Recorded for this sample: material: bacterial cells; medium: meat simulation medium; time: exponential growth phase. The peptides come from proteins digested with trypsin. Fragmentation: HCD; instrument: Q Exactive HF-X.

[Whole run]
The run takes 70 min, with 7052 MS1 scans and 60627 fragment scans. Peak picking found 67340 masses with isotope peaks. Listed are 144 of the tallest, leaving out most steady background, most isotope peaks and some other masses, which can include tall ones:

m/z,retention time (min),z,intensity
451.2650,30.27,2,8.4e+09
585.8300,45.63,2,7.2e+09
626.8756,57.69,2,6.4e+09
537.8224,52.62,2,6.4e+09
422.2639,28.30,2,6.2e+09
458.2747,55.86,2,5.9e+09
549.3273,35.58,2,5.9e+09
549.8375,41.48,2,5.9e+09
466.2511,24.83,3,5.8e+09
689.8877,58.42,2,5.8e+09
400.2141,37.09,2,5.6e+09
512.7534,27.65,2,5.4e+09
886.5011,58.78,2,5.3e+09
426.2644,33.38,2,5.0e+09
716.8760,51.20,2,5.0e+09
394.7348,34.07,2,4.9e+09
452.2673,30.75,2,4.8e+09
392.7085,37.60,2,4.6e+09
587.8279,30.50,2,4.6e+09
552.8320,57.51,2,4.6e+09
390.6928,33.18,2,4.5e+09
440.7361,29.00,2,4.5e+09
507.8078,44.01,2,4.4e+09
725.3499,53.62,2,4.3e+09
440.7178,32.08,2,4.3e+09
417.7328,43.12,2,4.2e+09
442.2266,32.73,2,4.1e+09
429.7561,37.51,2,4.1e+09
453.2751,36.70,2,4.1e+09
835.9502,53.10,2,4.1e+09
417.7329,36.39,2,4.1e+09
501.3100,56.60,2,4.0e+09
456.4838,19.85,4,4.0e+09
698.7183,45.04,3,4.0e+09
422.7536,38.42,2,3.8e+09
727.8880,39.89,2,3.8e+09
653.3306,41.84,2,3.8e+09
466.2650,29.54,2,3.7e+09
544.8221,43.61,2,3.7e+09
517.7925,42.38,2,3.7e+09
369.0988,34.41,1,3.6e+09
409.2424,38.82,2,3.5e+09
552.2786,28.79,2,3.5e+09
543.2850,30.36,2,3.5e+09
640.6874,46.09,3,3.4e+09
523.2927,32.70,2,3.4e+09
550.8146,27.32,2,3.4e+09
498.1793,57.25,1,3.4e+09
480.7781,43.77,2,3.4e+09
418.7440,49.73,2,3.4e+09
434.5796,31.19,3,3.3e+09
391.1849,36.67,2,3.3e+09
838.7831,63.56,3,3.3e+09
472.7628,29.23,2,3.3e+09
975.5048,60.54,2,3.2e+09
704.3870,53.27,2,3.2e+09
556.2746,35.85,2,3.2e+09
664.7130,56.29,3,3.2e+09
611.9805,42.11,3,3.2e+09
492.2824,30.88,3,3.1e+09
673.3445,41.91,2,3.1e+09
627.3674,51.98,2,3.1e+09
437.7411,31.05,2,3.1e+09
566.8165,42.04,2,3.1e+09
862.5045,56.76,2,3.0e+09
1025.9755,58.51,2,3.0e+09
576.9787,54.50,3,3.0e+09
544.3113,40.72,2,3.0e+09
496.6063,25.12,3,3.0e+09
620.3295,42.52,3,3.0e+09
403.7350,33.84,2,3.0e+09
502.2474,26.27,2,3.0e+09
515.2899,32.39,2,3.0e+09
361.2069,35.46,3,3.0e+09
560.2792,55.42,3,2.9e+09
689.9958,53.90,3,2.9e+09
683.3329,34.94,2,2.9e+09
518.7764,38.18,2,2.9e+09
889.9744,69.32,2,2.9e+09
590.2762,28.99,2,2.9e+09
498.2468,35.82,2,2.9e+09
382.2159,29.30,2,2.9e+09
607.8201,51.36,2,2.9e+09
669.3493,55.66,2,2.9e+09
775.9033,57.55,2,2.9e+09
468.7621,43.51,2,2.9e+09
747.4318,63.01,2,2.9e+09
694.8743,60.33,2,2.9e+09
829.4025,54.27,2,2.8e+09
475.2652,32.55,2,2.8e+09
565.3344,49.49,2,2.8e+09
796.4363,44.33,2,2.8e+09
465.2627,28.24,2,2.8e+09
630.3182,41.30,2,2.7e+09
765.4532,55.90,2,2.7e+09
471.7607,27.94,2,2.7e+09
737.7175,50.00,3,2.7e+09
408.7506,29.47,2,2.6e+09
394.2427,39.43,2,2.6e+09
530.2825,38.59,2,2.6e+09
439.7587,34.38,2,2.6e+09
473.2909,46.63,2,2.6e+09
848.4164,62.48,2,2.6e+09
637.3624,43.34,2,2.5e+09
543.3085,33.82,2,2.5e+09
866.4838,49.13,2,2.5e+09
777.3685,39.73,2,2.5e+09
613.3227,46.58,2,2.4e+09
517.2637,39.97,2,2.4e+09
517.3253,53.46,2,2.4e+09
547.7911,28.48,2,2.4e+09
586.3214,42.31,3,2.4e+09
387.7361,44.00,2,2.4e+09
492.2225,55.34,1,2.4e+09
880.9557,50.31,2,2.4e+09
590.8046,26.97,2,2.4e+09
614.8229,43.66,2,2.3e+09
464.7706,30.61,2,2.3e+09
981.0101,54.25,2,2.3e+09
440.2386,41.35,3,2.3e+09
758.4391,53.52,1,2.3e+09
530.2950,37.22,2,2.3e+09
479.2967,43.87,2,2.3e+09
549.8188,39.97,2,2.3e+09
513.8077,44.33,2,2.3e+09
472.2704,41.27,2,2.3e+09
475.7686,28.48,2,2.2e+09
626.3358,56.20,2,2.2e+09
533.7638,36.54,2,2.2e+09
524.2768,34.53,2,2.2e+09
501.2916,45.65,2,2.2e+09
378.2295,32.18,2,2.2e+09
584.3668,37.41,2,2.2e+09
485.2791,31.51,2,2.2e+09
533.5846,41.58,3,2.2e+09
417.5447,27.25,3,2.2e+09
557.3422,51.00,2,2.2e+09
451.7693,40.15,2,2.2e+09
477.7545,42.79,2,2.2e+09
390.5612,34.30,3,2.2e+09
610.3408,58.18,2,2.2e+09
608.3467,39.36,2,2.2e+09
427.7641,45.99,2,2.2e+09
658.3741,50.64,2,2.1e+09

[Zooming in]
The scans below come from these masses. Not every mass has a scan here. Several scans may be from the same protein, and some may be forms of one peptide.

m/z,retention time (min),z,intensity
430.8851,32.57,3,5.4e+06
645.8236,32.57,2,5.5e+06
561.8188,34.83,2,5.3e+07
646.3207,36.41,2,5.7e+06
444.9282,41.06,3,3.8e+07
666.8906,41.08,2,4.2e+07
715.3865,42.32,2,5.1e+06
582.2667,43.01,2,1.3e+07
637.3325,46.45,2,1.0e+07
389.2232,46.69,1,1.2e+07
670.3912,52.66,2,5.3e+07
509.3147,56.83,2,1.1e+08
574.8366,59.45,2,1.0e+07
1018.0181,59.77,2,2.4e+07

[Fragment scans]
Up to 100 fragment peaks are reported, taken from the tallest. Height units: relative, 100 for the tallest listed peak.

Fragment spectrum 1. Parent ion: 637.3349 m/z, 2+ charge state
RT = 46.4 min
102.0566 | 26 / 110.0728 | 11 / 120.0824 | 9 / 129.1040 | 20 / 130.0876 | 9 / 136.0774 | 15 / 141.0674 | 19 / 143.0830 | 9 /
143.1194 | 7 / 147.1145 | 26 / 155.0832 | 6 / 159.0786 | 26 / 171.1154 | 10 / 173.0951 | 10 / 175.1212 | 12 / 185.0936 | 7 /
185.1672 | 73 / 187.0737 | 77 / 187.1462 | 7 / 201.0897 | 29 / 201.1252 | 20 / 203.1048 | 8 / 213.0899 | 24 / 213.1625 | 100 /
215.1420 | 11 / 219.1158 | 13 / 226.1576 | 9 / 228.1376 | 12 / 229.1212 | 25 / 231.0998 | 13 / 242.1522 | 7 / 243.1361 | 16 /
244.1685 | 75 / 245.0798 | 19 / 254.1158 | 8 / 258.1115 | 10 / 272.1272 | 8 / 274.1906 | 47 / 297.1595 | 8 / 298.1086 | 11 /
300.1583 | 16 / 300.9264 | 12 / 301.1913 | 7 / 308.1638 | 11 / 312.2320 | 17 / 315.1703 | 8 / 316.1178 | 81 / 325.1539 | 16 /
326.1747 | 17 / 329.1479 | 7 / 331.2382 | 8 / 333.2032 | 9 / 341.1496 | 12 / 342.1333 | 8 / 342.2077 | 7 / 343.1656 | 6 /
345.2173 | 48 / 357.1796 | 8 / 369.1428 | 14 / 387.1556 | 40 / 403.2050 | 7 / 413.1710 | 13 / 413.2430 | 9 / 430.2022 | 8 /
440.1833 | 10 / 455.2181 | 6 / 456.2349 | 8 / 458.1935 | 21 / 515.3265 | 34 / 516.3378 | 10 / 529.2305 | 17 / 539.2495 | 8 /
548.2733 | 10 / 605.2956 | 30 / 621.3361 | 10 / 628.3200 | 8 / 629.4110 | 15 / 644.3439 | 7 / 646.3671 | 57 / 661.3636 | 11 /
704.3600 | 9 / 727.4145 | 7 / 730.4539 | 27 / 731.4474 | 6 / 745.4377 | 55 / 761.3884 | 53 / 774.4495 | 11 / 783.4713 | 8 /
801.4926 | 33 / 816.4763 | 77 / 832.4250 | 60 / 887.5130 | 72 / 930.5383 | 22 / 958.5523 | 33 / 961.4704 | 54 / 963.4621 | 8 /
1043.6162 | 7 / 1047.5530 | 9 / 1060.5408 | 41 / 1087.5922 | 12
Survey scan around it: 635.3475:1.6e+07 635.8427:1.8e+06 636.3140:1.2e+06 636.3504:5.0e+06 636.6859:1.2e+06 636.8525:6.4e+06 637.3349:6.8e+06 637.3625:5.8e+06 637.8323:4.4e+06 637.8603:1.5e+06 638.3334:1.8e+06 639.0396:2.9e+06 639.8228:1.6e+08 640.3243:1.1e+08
Peak assignments: 102.0566: imm E, 129.1040: y1-H2O, 130.0876: y1-NH3, 147.1145: y1, 159.0786: a2, 187.0737: b2, 226.1576: y2-H2O, 242.1522: int. AAV, 244.1685: y2, 254.1158: int. EAA-H2O, 272.1272: int. EAA, 298.1086: b3-H2O, 315.1703: y6-NH3^2, 316.1178: b3, 343.1656: int. EAAA, 345.2173: y3, 369.1428: b4-H2O, 387.1556: b4, 403.2050: int. MGLT, 440.1833: b5-H2O, 458.1935: b5, 515.3265: y5, 529.2305: b6, 646.3671: y6, 745.4377: y7, 816.4763: y8, 887.5130: y9, 958.5523: y10, 1087.5922: y11
ID: ADEAAAVMGLTPK
Confidence: confident
Another precursor seems to contribute: VLVEAGVSEDVR [z=2] - 175.1212: y1, 213.1625: b2, 274.1906: y2, 312.2320: b3, 605.2956: y5, 761.3884: y7, 832.4250: y8, 961.4704: y9, 1060.5408: y10

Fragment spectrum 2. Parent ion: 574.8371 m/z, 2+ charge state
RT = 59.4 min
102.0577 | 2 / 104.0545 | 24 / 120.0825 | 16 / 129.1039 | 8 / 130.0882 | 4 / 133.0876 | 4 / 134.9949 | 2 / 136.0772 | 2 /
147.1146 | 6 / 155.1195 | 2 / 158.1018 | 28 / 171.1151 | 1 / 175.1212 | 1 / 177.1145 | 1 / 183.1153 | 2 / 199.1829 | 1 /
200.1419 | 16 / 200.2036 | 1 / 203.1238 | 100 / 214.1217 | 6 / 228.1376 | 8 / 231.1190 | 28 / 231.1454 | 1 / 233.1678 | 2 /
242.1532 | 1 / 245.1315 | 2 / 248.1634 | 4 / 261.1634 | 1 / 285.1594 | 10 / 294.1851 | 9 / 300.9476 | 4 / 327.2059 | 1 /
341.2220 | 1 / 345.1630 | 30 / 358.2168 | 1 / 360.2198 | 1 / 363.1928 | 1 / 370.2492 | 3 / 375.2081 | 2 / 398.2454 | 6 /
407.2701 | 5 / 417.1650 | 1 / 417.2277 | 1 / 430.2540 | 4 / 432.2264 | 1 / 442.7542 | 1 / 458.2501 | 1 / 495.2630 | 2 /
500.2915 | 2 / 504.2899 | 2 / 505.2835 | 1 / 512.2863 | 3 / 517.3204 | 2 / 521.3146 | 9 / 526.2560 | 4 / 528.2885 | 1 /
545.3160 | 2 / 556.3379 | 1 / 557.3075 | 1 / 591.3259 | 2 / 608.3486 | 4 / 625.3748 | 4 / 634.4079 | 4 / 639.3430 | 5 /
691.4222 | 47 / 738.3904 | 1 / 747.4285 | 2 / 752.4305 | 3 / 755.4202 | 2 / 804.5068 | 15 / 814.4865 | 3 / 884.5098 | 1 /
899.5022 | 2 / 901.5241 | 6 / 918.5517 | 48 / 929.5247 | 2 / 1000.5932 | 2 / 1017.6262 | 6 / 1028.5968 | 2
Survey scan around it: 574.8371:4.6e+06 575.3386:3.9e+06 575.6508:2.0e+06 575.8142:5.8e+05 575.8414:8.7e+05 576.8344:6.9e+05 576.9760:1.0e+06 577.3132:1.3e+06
Peak assignments: 104.0545: imm M, 120.0825: imm F, 129.1039: y1-H2O, 130.0882: y1-NH3, 147.1146: y1, 171.1151: int. IG, 200.1419: int. NI-CO, 203.1238: a2, 214.1217: int. VN, 228.1376: int. NI, 231.1190: b2, 233.1678: int. LF-CO, 261.1634: int. LF, 285.1594: int. NIG, 294.1851: y2, 327.2059: int. VNI, 341.2220: int. LNL, 345.1630: b3, 375.2081: int. NLF, 398.2454: int. NIGL, 407.2701: y3, 430.2540: a4, 458.2501: b4, 504.2899: y4-NH3, 521.3146: y4, 691.4222: y6, 804.5068: y7, 901.5241: y8-NH3, 918.5517: y8, 1000.5932: y9-NH3, 1017.6262: y9
ID: MVNIGLNLFK
Confidence: confident

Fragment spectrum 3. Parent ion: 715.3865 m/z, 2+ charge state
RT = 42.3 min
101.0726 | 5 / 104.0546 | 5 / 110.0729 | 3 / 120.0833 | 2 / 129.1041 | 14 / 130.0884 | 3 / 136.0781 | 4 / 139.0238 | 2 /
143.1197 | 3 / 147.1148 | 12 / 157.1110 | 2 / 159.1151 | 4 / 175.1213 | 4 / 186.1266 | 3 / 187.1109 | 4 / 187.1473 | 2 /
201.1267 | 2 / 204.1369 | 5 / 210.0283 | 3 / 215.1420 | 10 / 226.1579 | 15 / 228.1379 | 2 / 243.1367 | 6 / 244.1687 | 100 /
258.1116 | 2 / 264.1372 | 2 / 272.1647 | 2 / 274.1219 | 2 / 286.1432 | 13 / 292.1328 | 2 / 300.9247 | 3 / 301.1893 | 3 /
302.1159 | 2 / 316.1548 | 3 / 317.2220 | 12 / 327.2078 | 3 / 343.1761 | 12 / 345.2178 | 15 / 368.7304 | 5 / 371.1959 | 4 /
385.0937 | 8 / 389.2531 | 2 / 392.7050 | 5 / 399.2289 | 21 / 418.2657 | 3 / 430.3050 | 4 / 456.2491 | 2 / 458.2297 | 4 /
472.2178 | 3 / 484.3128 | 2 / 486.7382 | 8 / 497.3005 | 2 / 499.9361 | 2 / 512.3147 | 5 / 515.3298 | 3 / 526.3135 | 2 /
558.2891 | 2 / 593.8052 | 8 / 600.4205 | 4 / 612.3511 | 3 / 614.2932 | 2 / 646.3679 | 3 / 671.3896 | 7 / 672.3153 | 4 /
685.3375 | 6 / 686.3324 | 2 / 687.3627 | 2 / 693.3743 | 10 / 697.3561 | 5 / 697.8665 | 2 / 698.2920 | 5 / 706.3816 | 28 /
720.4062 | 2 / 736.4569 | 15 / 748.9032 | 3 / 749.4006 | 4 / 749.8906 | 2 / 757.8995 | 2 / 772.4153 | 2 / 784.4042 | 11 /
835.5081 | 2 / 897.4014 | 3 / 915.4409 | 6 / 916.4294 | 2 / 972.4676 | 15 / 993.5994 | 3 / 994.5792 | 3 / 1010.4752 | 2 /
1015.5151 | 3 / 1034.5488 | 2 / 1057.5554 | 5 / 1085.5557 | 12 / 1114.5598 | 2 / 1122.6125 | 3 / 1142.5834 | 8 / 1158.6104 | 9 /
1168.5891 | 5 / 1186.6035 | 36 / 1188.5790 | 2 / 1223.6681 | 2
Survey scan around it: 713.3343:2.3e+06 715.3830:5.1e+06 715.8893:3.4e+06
Relative to scan 1, the neutral mass is about 156.10 Da heavier. Shared peaks include that scan's y1, y2, y3, y5 and y6. Moved by the same mass: scan 1's b2 to 343.1761 (b3 here), b3 to 472.2178 (b4 here), b5 to 614.2932 (b6 here), b6 to 685.3375 (b7 here).
Peak assignments: 104.0546: imm M, 129.1041: y1-H2O, 130.0884: y1-NH3, 147.1148: y1, 187.1473: int. LT-CO, 215.1420: int. LT, 226.1579: y2-H2O, 244.1687: y2, 272.1647: int. GLT, 327.2078: y3-H2O, 343.1761: b3, 345.2178: y3, 392.7050: b8^2, 458.2297: b9^2, 472.2178: b4, 486.7382: b10^2, 515.3298: y5, 593.8052: b12^2, 614.2932: b6, 646.3679: y6, 685.3375: b7, 706.3816: precursor-H2O^2, 784.4042: b8, 915.4409: b9, 972.4676: b10, 1057.5554: a11, 1085.5557: b11, 1158.6104: a12, 1168.5891: b12-H2O, 1186.6035: b12
ID: RADEAAAVMGLTPK
Confidence: confident

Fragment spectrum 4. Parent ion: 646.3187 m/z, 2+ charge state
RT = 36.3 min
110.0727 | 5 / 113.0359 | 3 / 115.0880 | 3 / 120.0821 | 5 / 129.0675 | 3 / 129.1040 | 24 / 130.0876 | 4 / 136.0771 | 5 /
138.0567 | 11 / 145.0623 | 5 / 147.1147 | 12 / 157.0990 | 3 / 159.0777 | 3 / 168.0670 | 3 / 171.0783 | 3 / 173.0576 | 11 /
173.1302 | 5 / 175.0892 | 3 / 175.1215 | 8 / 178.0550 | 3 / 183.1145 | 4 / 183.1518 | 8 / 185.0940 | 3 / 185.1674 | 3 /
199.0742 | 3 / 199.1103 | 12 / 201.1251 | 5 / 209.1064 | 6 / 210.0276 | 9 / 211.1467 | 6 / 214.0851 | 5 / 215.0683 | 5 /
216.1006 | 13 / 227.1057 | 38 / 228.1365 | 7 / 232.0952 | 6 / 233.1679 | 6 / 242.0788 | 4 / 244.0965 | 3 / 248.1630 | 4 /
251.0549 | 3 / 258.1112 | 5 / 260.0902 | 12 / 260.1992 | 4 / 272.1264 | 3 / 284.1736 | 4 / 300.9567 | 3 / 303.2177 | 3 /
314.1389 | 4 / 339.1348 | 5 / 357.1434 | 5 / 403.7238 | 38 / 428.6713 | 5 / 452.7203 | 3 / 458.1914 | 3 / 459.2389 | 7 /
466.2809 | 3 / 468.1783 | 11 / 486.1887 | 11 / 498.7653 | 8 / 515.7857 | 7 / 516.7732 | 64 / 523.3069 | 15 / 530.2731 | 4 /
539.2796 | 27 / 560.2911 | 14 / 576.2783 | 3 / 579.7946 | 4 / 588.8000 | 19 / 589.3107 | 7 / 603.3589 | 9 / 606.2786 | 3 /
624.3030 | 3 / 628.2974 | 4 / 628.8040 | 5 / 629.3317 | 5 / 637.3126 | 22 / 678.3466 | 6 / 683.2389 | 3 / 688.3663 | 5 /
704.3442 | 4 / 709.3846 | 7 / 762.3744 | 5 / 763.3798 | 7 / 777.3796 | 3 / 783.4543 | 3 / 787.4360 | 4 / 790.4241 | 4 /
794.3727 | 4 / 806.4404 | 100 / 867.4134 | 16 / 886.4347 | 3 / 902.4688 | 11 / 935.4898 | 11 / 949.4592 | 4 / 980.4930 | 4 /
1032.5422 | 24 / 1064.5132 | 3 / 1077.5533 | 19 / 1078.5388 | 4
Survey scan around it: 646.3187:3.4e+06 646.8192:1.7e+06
Peak assignments: 129.1040: y1-H2O, 130.0876: y1-NH3, 136.0771: imm Y, 145.0623: a2, 147.1147: y1, 157.0990: int. SP-CO, 173.0576: b2, 185.0940: int. SP, 199.1103: int. PE-CO, 227.1057: int. PE, 232.0952: a3, 242.0788: b3-H2O, 260.0902: b3, 303.2177: y2, 314.1389: int. SPE, 339.1348: b4-H2O, 357.1434: b4, 403.7238: y6^2, 458.1914: a5, 459.2389: y7-H2O^2, 466.2809: y3, 468.1783: b5-H2O, 486.1887: b5, 516.7732: y8^2, 523.3069: y4, 560.2911: y9^2, 579.7946: y10-H2O^2, 588.8000: y10^2, 637.3126: precursor-H2O^2, 709.3846: y5, 806.4404: y6, 935.4898: y7, 1032.5422: y8
ID: N(deam)GSPEPWGYRK
Confidence: confident

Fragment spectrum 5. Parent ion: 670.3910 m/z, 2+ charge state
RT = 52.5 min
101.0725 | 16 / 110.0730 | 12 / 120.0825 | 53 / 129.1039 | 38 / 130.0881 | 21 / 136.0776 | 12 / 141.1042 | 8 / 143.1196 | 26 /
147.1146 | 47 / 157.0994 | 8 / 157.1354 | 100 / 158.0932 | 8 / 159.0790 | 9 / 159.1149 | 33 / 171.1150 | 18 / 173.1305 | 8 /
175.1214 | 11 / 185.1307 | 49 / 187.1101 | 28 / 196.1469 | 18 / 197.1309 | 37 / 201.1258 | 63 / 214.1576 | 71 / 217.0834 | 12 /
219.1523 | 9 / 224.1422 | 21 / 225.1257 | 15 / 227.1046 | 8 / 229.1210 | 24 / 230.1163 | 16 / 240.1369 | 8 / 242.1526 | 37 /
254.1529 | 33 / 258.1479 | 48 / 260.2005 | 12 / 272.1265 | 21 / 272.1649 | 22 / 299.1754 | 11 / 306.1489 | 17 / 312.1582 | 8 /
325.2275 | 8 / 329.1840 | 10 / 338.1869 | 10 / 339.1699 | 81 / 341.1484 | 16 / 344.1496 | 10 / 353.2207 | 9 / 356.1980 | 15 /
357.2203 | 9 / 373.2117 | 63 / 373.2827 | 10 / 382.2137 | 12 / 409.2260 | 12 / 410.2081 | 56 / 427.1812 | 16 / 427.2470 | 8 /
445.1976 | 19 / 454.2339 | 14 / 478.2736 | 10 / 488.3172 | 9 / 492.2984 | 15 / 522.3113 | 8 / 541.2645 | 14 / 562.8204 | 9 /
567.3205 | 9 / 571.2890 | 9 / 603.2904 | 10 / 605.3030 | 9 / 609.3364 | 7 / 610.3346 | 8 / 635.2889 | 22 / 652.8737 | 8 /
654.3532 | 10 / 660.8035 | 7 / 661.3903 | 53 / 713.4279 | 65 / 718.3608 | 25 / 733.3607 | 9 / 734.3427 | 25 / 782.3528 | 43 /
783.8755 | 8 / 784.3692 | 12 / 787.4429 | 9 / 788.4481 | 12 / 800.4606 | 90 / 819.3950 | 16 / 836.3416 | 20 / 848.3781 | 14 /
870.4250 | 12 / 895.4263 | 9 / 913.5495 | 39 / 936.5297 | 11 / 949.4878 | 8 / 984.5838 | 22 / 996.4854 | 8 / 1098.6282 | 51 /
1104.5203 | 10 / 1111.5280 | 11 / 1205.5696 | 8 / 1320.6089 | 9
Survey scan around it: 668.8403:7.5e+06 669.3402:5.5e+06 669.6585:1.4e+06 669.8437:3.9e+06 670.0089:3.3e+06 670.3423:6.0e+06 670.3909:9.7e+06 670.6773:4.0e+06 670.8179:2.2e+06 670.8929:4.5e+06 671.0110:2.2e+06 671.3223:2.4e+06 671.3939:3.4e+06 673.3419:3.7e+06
Peak assignments: 101.0725: a1, 129.1039: y1-H2O, 130.0881: y1-NH3, 147.1146: y1, 214.1576: a2, 224.1422: b2-H2O, 225.1257: b2-NH3, 242.1526: b2, 254.1529: int. ALS-H2O, 260.2005: y2, 272.1649: int. ALS, 299.1754: int. LNA, 338.1869: b3-H2O, 339.1699: b3-NH3, 341.1484: int. PQD, 356.1980: b3, 357.2203: y6^2, 373.2827: y3, 409.2260: b4-H2O, 410.2081: b4-NH3, 454.2339: int. PQDL, 488.3172: y4, 522.3113: b5-H2O, 567.3205: int. PQDLI, 609.3364: b6-H2O, 661.3903: precursor-H2O^2, 713.4279: y6, 800.4606: y7, 913.5495: y8, 949.4878: b9-H2O, 984.5838: y9, 1098.6282: y10
ID: QLNALSPQDLIK
Confidence: confident

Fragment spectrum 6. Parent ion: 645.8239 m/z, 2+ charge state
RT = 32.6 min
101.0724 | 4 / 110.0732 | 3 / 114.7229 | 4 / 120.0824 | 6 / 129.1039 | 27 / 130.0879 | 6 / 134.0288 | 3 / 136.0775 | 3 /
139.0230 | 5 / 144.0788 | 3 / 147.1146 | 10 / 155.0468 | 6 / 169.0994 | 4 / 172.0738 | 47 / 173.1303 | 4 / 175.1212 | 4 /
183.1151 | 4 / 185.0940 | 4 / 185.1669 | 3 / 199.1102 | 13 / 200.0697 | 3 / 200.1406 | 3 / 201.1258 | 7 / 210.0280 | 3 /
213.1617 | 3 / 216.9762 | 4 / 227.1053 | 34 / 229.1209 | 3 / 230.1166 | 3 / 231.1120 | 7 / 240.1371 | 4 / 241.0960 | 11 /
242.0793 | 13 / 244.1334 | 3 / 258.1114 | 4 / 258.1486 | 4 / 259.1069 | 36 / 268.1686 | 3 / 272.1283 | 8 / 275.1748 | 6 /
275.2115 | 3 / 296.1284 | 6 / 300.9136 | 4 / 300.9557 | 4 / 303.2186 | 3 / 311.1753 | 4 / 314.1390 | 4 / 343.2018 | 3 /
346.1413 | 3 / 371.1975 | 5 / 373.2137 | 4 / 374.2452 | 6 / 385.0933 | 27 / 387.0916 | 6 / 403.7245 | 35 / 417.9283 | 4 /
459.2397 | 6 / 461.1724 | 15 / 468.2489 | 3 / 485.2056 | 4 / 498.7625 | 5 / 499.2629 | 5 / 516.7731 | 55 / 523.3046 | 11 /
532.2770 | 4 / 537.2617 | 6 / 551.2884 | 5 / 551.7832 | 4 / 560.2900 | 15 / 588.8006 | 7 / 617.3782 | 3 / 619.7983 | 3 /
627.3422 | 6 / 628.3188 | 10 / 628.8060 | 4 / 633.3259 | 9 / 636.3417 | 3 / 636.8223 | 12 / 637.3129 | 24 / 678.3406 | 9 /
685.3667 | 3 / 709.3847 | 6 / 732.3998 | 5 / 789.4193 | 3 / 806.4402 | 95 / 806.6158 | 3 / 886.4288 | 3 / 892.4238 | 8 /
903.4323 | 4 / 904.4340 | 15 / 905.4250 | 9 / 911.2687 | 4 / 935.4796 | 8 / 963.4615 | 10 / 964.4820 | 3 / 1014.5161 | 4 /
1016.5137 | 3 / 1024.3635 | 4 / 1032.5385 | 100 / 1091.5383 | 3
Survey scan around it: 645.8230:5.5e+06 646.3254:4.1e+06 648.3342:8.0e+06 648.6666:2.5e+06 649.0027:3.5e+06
Relative to scan 4, the neutral mass is about 0.99 Da lighter. Recurring here: that scan's y5, y6, y6^2, y7, y8, y8^2, y9^2 and y10^2. Moved by the same mass: that scan's b2 to 172.0738, b3 to 259.1069, b5 to 485.2056.
Peak assignments: 129.1039: y1-H2O, 130.0879: y1-NH3, 136.0775: imm Y, 144.0788: a2, 147.1146: y1, 155.0468: b2-NH3, 172.0738: b2, 185.0940: int. SP, 199.1102: int. PE-CO, 227.1053: int. PE, 231.1120: a3, 241.0960: b3-H2O, 242.0793: b3-NH3, 259.1069: b3, 296.1284: int. SPE-H2O, 303.2186: y2, 314.1390: int. SPE, 403.7245: y6^2, 459.2397: y7-H2O^2, 468.2489: y7^2, 485.2056: b5, 516.7731: y8^2, 523.3046: y4, 551.2884: y9-H2O^2, 560.2900: y9^2, 588.8006: y10^2, 636.8223: precursor-H2O^2, 637.3129: precursor-NH3^2, 709.3847: y5, 789.4193: y6-NH3, 806.4402: y6, 935.4796: y7, 1032.5385: y8
ID: NGSPEPWGYRK
Confidence: confident

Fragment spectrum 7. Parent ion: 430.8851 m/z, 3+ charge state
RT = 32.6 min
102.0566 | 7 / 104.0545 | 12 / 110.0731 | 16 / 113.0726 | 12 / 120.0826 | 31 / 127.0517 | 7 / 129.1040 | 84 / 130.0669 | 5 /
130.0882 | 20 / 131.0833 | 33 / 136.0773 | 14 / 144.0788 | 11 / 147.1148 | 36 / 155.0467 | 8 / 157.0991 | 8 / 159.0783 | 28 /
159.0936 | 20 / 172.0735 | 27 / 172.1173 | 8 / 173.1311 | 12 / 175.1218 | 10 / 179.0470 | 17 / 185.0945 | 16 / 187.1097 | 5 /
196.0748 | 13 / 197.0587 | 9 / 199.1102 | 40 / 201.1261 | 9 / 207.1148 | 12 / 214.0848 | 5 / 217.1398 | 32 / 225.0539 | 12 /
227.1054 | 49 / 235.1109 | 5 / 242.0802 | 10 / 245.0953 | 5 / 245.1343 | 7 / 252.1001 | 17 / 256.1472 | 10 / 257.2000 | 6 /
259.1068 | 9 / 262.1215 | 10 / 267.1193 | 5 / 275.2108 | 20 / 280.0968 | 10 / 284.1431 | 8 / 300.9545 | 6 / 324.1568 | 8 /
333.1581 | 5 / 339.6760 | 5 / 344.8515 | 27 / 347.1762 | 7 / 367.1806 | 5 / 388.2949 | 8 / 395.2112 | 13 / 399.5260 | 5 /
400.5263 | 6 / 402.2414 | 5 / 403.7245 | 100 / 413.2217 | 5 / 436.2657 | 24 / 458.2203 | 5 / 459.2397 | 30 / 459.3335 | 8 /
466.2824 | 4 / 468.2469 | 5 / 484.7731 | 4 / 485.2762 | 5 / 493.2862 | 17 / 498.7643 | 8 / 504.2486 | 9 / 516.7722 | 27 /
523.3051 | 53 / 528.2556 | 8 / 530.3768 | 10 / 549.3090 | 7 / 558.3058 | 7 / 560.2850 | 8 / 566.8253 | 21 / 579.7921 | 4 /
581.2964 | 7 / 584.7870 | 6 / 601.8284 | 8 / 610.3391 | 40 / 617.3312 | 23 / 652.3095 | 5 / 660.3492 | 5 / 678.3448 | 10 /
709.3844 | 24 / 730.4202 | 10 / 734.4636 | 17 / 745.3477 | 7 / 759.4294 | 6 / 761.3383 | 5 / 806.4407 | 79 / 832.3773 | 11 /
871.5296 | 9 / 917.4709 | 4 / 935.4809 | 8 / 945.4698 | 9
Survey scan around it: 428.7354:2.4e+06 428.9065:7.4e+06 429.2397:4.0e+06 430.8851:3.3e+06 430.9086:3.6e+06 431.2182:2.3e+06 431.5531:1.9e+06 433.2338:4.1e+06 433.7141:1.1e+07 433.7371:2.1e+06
The same neutral mass as scan 6, in a different charge state and at about the same time. The peaks in common include scan 6's y4, y5, y6, y6^2, y7, y7^2, y8^2 and y9^2.
Peak assignments: 102.0566: imm E, 129.1040: y1-H2O, 130.0882: y1-NH3, 136.0773: imm Y, 144.0788: a2, 147.1148: y1, 155.0467: b2-NH3, 159.0936: imm W, 172.0735: b2, 242.0802: b3-NH3, 259.1068: b3, 324.1568: int. PEP, 344.8515: y8^3, 395.2112: y6-NH3^2, 403.7245: y6^2, 459.2397: y7-H2O^2, 466.2824: y3, 468.2469: y7^2, 516.7722: y8^2, 523.3051: y4, 560.2850: y9^2, 579.7921: y10-H2O^2, 709.3844: y5, 806.4407: y6, 917.4709: y7-H2O, 935.4809: y7
ID: NGSPEPWGYRK
Confidence: confident

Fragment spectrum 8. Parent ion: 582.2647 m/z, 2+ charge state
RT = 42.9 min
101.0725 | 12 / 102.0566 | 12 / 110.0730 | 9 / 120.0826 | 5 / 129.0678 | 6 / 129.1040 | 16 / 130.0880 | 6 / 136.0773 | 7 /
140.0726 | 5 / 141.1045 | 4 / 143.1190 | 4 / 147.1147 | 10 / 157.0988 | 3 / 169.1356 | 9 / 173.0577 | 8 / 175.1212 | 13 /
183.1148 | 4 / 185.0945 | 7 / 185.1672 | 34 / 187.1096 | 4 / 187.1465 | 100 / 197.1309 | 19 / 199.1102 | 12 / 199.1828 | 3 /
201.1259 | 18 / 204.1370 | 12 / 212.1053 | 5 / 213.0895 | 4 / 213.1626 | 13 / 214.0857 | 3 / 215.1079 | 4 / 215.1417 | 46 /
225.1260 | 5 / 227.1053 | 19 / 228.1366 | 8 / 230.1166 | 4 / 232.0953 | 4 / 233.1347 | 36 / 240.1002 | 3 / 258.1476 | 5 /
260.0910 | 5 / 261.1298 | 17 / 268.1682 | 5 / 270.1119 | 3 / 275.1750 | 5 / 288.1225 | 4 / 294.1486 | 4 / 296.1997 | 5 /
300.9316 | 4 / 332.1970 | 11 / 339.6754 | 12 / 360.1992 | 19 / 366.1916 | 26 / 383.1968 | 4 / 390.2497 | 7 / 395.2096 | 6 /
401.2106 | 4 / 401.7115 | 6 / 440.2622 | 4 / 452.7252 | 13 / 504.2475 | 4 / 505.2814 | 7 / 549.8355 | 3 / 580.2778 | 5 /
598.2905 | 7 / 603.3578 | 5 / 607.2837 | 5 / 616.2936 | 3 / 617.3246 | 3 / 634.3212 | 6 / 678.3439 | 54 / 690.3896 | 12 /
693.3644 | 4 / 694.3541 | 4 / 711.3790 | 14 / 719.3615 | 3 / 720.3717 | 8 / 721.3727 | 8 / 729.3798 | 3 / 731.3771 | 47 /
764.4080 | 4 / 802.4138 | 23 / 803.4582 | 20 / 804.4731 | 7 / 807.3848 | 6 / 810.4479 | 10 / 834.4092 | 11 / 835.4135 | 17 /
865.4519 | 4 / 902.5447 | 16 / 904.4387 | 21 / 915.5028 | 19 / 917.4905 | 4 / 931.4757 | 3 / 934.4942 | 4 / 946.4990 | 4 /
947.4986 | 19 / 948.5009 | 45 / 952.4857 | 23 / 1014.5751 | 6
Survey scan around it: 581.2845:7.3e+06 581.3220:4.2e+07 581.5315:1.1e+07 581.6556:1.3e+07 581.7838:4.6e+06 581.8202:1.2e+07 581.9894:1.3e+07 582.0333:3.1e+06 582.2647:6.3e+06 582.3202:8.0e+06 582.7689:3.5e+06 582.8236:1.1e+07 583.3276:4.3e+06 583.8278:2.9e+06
Compared with scan 4, the neutral mass is about 128.11 Da lighter. Shared peaks include that scan's b2 and b3. Moved by the same mass, divided by the ion's charge: that scan's y4 to 395.2096 (y3 here), y6 to 678.3439 (y5 here), y6^2 to 339.6754 (y5^2 here), y7 to 807.3848 (y6 here), y8 to 904.4387 (y7 here).
Peak assignments: 102.0566: imm E, 136.0773: imm Y, 173.0577: b2, 175.1212: y1, 232.0953: a3, 260.0910: b3, 339.6754: y5^2, 395.2096: y3, 452.7252: y7^2, 678.3439: y5, 807.3848: y6, 904.4387: y7
ID: N(deam)GSPEPWGYR
Confidence: leaning

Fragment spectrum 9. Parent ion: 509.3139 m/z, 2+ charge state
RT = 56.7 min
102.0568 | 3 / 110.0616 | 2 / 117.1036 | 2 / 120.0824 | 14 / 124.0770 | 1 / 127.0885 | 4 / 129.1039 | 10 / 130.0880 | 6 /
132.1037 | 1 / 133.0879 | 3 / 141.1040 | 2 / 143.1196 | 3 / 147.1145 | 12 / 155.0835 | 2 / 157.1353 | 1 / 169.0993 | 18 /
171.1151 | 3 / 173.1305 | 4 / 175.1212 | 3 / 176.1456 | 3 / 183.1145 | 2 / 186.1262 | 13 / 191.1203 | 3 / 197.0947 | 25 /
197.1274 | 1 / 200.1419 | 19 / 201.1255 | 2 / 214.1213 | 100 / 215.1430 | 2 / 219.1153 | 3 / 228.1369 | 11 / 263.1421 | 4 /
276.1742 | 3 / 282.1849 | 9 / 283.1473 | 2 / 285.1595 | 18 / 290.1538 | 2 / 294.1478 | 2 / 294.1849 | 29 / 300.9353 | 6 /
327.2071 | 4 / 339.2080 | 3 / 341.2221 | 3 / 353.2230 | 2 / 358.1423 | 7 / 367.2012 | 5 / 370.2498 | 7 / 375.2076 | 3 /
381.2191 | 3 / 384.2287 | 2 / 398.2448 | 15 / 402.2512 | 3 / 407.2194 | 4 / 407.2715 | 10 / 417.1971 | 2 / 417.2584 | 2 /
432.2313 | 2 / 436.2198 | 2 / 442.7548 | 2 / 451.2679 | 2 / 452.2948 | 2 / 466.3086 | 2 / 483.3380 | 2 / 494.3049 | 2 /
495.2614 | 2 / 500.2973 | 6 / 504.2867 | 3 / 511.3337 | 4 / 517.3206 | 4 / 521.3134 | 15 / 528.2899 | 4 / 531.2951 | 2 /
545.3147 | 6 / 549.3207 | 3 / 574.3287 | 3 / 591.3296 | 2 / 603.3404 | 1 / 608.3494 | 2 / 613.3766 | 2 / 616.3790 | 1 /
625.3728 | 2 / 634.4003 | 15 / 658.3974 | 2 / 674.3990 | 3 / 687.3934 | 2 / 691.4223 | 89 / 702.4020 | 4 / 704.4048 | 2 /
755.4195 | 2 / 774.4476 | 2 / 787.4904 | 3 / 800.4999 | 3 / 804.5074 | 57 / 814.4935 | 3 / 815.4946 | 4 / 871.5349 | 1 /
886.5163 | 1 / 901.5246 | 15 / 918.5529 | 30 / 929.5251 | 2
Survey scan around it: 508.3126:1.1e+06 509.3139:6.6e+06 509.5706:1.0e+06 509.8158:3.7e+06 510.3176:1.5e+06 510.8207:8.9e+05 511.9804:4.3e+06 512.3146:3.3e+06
Against scan 2, this peptide measures about 131.05 Da lighter. The peaks in common include that scan's y1, y2, y3, y4, y6, y7 and y8. Shifted by that mass: that scan's b3 to 214.1213 (b2 here), b4 to 327.2071 (b3 here).
Peak assignments: 120.0824: imm F, 129.1039: y1-H2O, 130.0880: y1-NH3, 143.1196: int. IG-CO, 147.1145: y1, 171.1151: int. IG, 186.1262: a2, 197.0947: b2-NH3, 200.1419: int. NI-CO, 214.1213: b2, 228.1369: int. NI, 276.1742: y2-H2O, 285.1595: int. NIG, 294.1849: y2, 327.2071: b3, 341.2221: int. LNL, 367.2012: b4-NH3, 375.2076: int. NLF, 384.2287: b4, 398.2448: int. NIGL, 407.2715: y3, 451.2679: y8-NH3^2, 504.2867: y4-NH3, 521.3134: y4, 634.4003: y5, 674.3990: y6-NH3, 691.4223: y6, 804.5074: y7, 901.5246: y8-NH3, 918.5529: y8
ID: VNIGLNLFK
Confidence: confident

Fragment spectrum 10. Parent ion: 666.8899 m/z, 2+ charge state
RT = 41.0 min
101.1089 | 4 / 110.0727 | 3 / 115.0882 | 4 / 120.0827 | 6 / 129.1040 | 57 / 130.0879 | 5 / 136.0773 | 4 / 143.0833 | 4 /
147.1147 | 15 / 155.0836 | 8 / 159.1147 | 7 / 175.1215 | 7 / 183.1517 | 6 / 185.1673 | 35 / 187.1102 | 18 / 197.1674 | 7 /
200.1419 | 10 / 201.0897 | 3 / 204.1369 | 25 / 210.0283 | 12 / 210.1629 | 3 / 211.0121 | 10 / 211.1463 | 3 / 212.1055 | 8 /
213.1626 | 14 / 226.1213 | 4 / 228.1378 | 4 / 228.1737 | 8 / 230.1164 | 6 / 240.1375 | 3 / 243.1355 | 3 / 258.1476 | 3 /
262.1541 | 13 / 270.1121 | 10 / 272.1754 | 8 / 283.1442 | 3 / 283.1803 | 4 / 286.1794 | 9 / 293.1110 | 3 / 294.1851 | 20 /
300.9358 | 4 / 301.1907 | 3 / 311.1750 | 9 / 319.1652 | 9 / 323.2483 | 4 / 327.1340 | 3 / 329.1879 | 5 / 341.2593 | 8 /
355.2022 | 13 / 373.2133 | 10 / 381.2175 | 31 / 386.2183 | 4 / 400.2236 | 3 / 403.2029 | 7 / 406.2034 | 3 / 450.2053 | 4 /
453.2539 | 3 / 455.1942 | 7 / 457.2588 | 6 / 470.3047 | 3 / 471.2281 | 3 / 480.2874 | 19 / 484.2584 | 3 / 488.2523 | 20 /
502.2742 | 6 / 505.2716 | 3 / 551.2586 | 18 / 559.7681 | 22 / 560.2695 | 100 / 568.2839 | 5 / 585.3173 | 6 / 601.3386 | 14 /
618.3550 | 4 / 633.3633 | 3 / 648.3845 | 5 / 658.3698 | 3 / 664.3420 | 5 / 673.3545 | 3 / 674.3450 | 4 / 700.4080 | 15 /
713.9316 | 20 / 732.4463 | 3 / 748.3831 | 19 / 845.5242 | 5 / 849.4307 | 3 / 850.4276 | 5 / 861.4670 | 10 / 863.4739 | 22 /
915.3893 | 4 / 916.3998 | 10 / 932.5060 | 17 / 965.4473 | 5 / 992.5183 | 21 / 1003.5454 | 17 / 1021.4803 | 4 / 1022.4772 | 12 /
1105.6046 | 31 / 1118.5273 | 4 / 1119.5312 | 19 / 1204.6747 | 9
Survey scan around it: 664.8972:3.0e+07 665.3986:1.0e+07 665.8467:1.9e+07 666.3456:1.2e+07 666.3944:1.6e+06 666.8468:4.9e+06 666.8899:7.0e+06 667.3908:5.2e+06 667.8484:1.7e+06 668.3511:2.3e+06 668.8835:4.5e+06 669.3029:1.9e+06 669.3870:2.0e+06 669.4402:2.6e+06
Peak assignments: 101.1089: a1, 136.0773: imm Y, 175.1215: y1, 210.1629: b2-H2O, 211.1463: b2-NH3, 228.1737: b2, 262.1541: y2, 323.2483: b3-H2O, 341.2593: b3, 470.3047: b4, 471.2281: y4-NH3, 488.2523: y4, 601.3386: y5, 633.3633: b5, 658.3698: precursor-NH3^2, 700.4080: y6, 732.4463: b6, 845.5242: b7, 863.4739: y7, 992.5183: y8, 1105.6046: y9, 1204.6747: y10
ID: KVIEYVIPESR
Confidence: confident

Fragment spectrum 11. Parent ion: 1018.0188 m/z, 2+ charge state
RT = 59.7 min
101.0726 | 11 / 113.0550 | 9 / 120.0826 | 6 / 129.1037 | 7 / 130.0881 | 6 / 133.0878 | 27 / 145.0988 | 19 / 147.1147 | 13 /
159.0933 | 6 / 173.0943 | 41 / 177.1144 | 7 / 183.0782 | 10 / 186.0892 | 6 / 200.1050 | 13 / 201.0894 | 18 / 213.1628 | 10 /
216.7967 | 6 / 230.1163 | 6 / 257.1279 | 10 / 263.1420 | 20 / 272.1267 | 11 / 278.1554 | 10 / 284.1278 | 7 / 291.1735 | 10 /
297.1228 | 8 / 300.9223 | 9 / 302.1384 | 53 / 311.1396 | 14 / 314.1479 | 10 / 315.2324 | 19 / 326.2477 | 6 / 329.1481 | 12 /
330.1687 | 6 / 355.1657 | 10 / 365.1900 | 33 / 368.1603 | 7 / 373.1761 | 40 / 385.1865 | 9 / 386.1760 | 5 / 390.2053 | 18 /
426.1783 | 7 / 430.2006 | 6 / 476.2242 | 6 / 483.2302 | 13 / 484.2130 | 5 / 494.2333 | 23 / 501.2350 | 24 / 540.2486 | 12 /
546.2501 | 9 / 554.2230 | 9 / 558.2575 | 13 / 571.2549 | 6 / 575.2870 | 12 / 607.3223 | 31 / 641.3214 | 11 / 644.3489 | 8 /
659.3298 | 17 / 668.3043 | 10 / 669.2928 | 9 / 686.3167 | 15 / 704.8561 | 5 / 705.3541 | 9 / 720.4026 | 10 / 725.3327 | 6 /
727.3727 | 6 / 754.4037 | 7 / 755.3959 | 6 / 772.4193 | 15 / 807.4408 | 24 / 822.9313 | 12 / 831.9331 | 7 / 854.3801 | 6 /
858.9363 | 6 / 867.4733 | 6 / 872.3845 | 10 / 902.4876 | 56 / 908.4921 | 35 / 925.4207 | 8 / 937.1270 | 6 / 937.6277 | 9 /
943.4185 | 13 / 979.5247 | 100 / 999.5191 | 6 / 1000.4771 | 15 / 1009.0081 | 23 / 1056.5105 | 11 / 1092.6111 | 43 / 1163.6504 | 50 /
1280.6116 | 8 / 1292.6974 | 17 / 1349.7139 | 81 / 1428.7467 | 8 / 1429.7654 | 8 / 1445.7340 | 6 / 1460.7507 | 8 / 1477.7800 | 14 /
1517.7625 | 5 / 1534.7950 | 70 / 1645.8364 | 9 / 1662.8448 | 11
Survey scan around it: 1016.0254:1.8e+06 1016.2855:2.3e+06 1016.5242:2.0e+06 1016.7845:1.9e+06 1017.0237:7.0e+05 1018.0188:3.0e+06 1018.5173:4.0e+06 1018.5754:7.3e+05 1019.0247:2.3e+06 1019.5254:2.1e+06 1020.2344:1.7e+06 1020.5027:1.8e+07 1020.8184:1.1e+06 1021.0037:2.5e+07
Peak assignments: 101.0726: imm Q, 129.1037: y1-H2O, 130.0881: y1-NH3, 145.0988: a2, 147.1147: y1, 173.0943: b2, 183.0782: int. AE-H2O, 186.0892: int. QG, 200.1050: int. AQ, 201.0894: int. AE, 257.1279: int. AQG, 272.1267: int. AEA, 278.1554: y2, 284.1278: b3-H2O, 302.1384: b3, 311.1396: int. EAQ-H2O, 314.1479: int. QGQ, 329.1481: int. EAQ, 330.1687: int. LES, 355.1657: b4-H2O, 365.1900: y3, 373.1761: b4, 385.1865: int. AQGQ, 476.2242: y4-H2O, 483.2302: b5-H2O, 484.2130: b5-NH3, 494.2333: y4, 501.2350: b5, 540.2486: b6-H2O, 558.2575: b6, 607.3223: y5, 668.3043: b7-H2O, 669.2928: b7-NH3, 686.3167: b7, 720.4026: y6, 725.3327: b8-H2O, 807.4408: y7, 822.9313: y16-H2O^2, 831.9331: y16^2, 854.3801: b9-H2O, 858.9363: y17-NH3^2, 872.3845: b9, 908.4921: y8, 925.4207: b10-H2O, 943.4185: b10, 979.5247: y9, 1009.0081: precursor-H2O^2, 1056.5105: b11, 1092.6111: y10, 1163.6504: y11, 1292.6974: y12, 1349.7139: y13, 1460.7507: y14-NH3, 1477.7800: y14, 1517.7625: y15-NH3, 1534.7950: y15, 1645.8364: y16-NH3, 1662.8448: y16
ID: TAEAQGQGEAIATSILESMK
Confidence: confident

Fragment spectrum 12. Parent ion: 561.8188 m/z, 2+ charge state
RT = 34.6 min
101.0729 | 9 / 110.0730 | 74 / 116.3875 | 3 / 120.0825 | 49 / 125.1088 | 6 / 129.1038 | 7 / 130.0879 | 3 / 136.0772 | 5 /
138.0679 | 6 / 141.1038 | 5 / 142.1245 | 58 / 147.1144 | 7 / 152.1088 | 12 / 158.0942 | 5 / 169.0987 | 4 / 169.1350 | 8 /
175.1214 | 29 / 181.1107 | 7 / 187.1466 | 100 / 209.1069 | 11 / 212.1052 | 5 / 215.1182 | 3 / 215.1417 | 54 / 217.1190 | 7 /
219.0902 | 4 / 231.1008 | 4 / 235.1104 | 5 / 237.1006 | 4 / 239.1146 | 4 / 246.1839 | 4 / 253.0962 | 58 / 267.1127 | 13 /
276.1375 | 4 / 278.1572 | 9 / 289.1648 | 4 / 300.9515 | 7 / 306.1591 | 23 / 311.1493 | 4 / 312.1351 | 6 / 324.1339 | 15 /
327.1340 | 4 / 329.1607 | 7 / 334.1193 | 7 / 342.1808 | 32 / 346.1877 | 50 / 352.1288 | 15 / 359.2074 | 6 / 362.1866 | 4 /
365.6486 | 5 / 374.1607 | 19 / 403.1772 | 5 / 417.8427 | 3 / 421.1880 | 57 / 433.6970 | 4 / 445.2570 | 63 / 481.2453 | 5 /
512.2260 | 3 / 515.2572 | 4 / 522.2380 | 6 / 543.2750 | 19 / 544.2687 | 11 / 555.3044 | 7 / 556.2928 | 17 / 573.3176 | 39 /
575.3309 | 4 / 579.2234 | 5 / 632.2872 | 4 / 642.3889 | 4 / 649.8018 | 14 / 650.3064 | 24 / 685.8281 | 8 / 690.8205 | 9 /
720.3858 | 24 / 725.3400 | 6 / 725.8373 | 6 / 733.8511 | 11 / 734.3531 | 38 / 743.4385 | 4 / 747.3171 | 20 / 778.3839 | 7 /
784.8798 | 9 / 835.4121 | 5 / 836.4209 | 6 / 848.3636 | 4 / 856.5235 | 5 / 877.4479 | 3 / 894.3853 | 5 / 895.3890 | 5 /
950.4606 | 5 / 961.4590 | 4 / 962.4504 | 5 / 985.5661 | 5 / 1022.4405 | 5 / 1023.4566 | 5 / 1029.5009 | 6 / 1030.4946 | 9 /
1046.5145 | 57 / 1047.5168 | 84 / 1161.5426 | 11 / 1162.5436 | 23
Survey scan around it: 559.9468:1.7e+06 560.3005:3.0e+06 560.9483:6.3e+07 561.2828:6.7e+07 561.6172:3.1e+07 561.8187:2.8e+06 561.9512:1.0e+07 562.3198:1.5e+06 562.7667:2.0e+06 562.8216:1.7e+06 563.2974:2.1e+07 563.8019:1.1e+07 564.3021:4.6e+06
Peak assignments: 110.0730: imm H, 129.1038: y1-H2O, 130.0879: y1-NH3, 147.1144: y1, 239.1146: a2, 246.1839: y2, 267.1127: b2, 362.1866: b3-H2O, 481.2453: b4, 642.3889: y6, 743.4385: y7, 778.3839: b7, 856.5235: y8, 877.4479: b8, 985.5661: y9
ID: HELTPAEVVK
Confidence: fairly confident

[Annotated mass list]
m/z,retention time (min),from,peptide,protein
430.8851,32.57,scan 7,NGSPEPWGYRK,acetyl-CoA carboxytransferase (A0AB35FXM2)
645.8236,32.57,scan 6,NGSPEPWGYRK,acetyl-CoA carboxytransferase (A0AB35FXM2)
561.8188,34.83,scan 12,HELTPAEVVK,acetyl-CoA carboxytransferase (A0AB35FXM2)
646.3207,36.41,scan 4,N(deam)GSPEPWGYRK,acetyl-CoA carboxytransferase (A0AB35FXM2)
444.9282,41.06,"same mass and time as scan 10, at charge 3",KVIEYVIPESR,acetyl-CoA carboxytransferase (A0AB35FXM2)
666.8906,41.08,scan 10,KVIEYVIPESR,acetyl-CoA carboxytransferase (A0AB35FXM2)
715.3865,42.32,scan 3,RADEAAAVMGLTPK,acetyl-CoA carboxytransferase (A0AB35FXM2)
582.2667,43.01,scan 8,N(deam)GSPEPWGYR (uncertain),"acetyl-CoA carboxytransferase (A0AB35FXM2), if the peptide is right"
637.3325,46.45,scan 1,ADEAAAVMGLTPK,acetyl-CoA carboxytransferase (A0AB35FXM2)
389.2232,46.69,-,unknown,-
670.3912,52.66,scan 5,QLNALSPQDLIK,acetyl-CoA carboxytransferase (A0AB35FXM2)
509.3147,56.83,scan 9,VNIGLNLFK,acetyl-CoA carboxytransferase (A0AB35FXM2)
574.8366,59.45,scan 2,MVNIGLNLFK,acetyl-CoA carboxytransferase (A0AB35FXM2)
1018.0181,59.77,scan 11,TAEAQGQGEAIATSILESMK,acetyl-CoA carboxytransferase (A0AB35FXM2)

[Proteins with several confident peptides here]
- Scans 1, 2, 3, 4, 5, 6, 7, 9, 10, 11 and 12: 9 peptides of acetyl-CoA carboxytransferase (KII88_02090, A0AB35FXM2). These scans cover residues 1-20, 86-96, 125-144, 197-210, 216-226 and 245-256 of its 265 residues. Scan 8 may belong here too.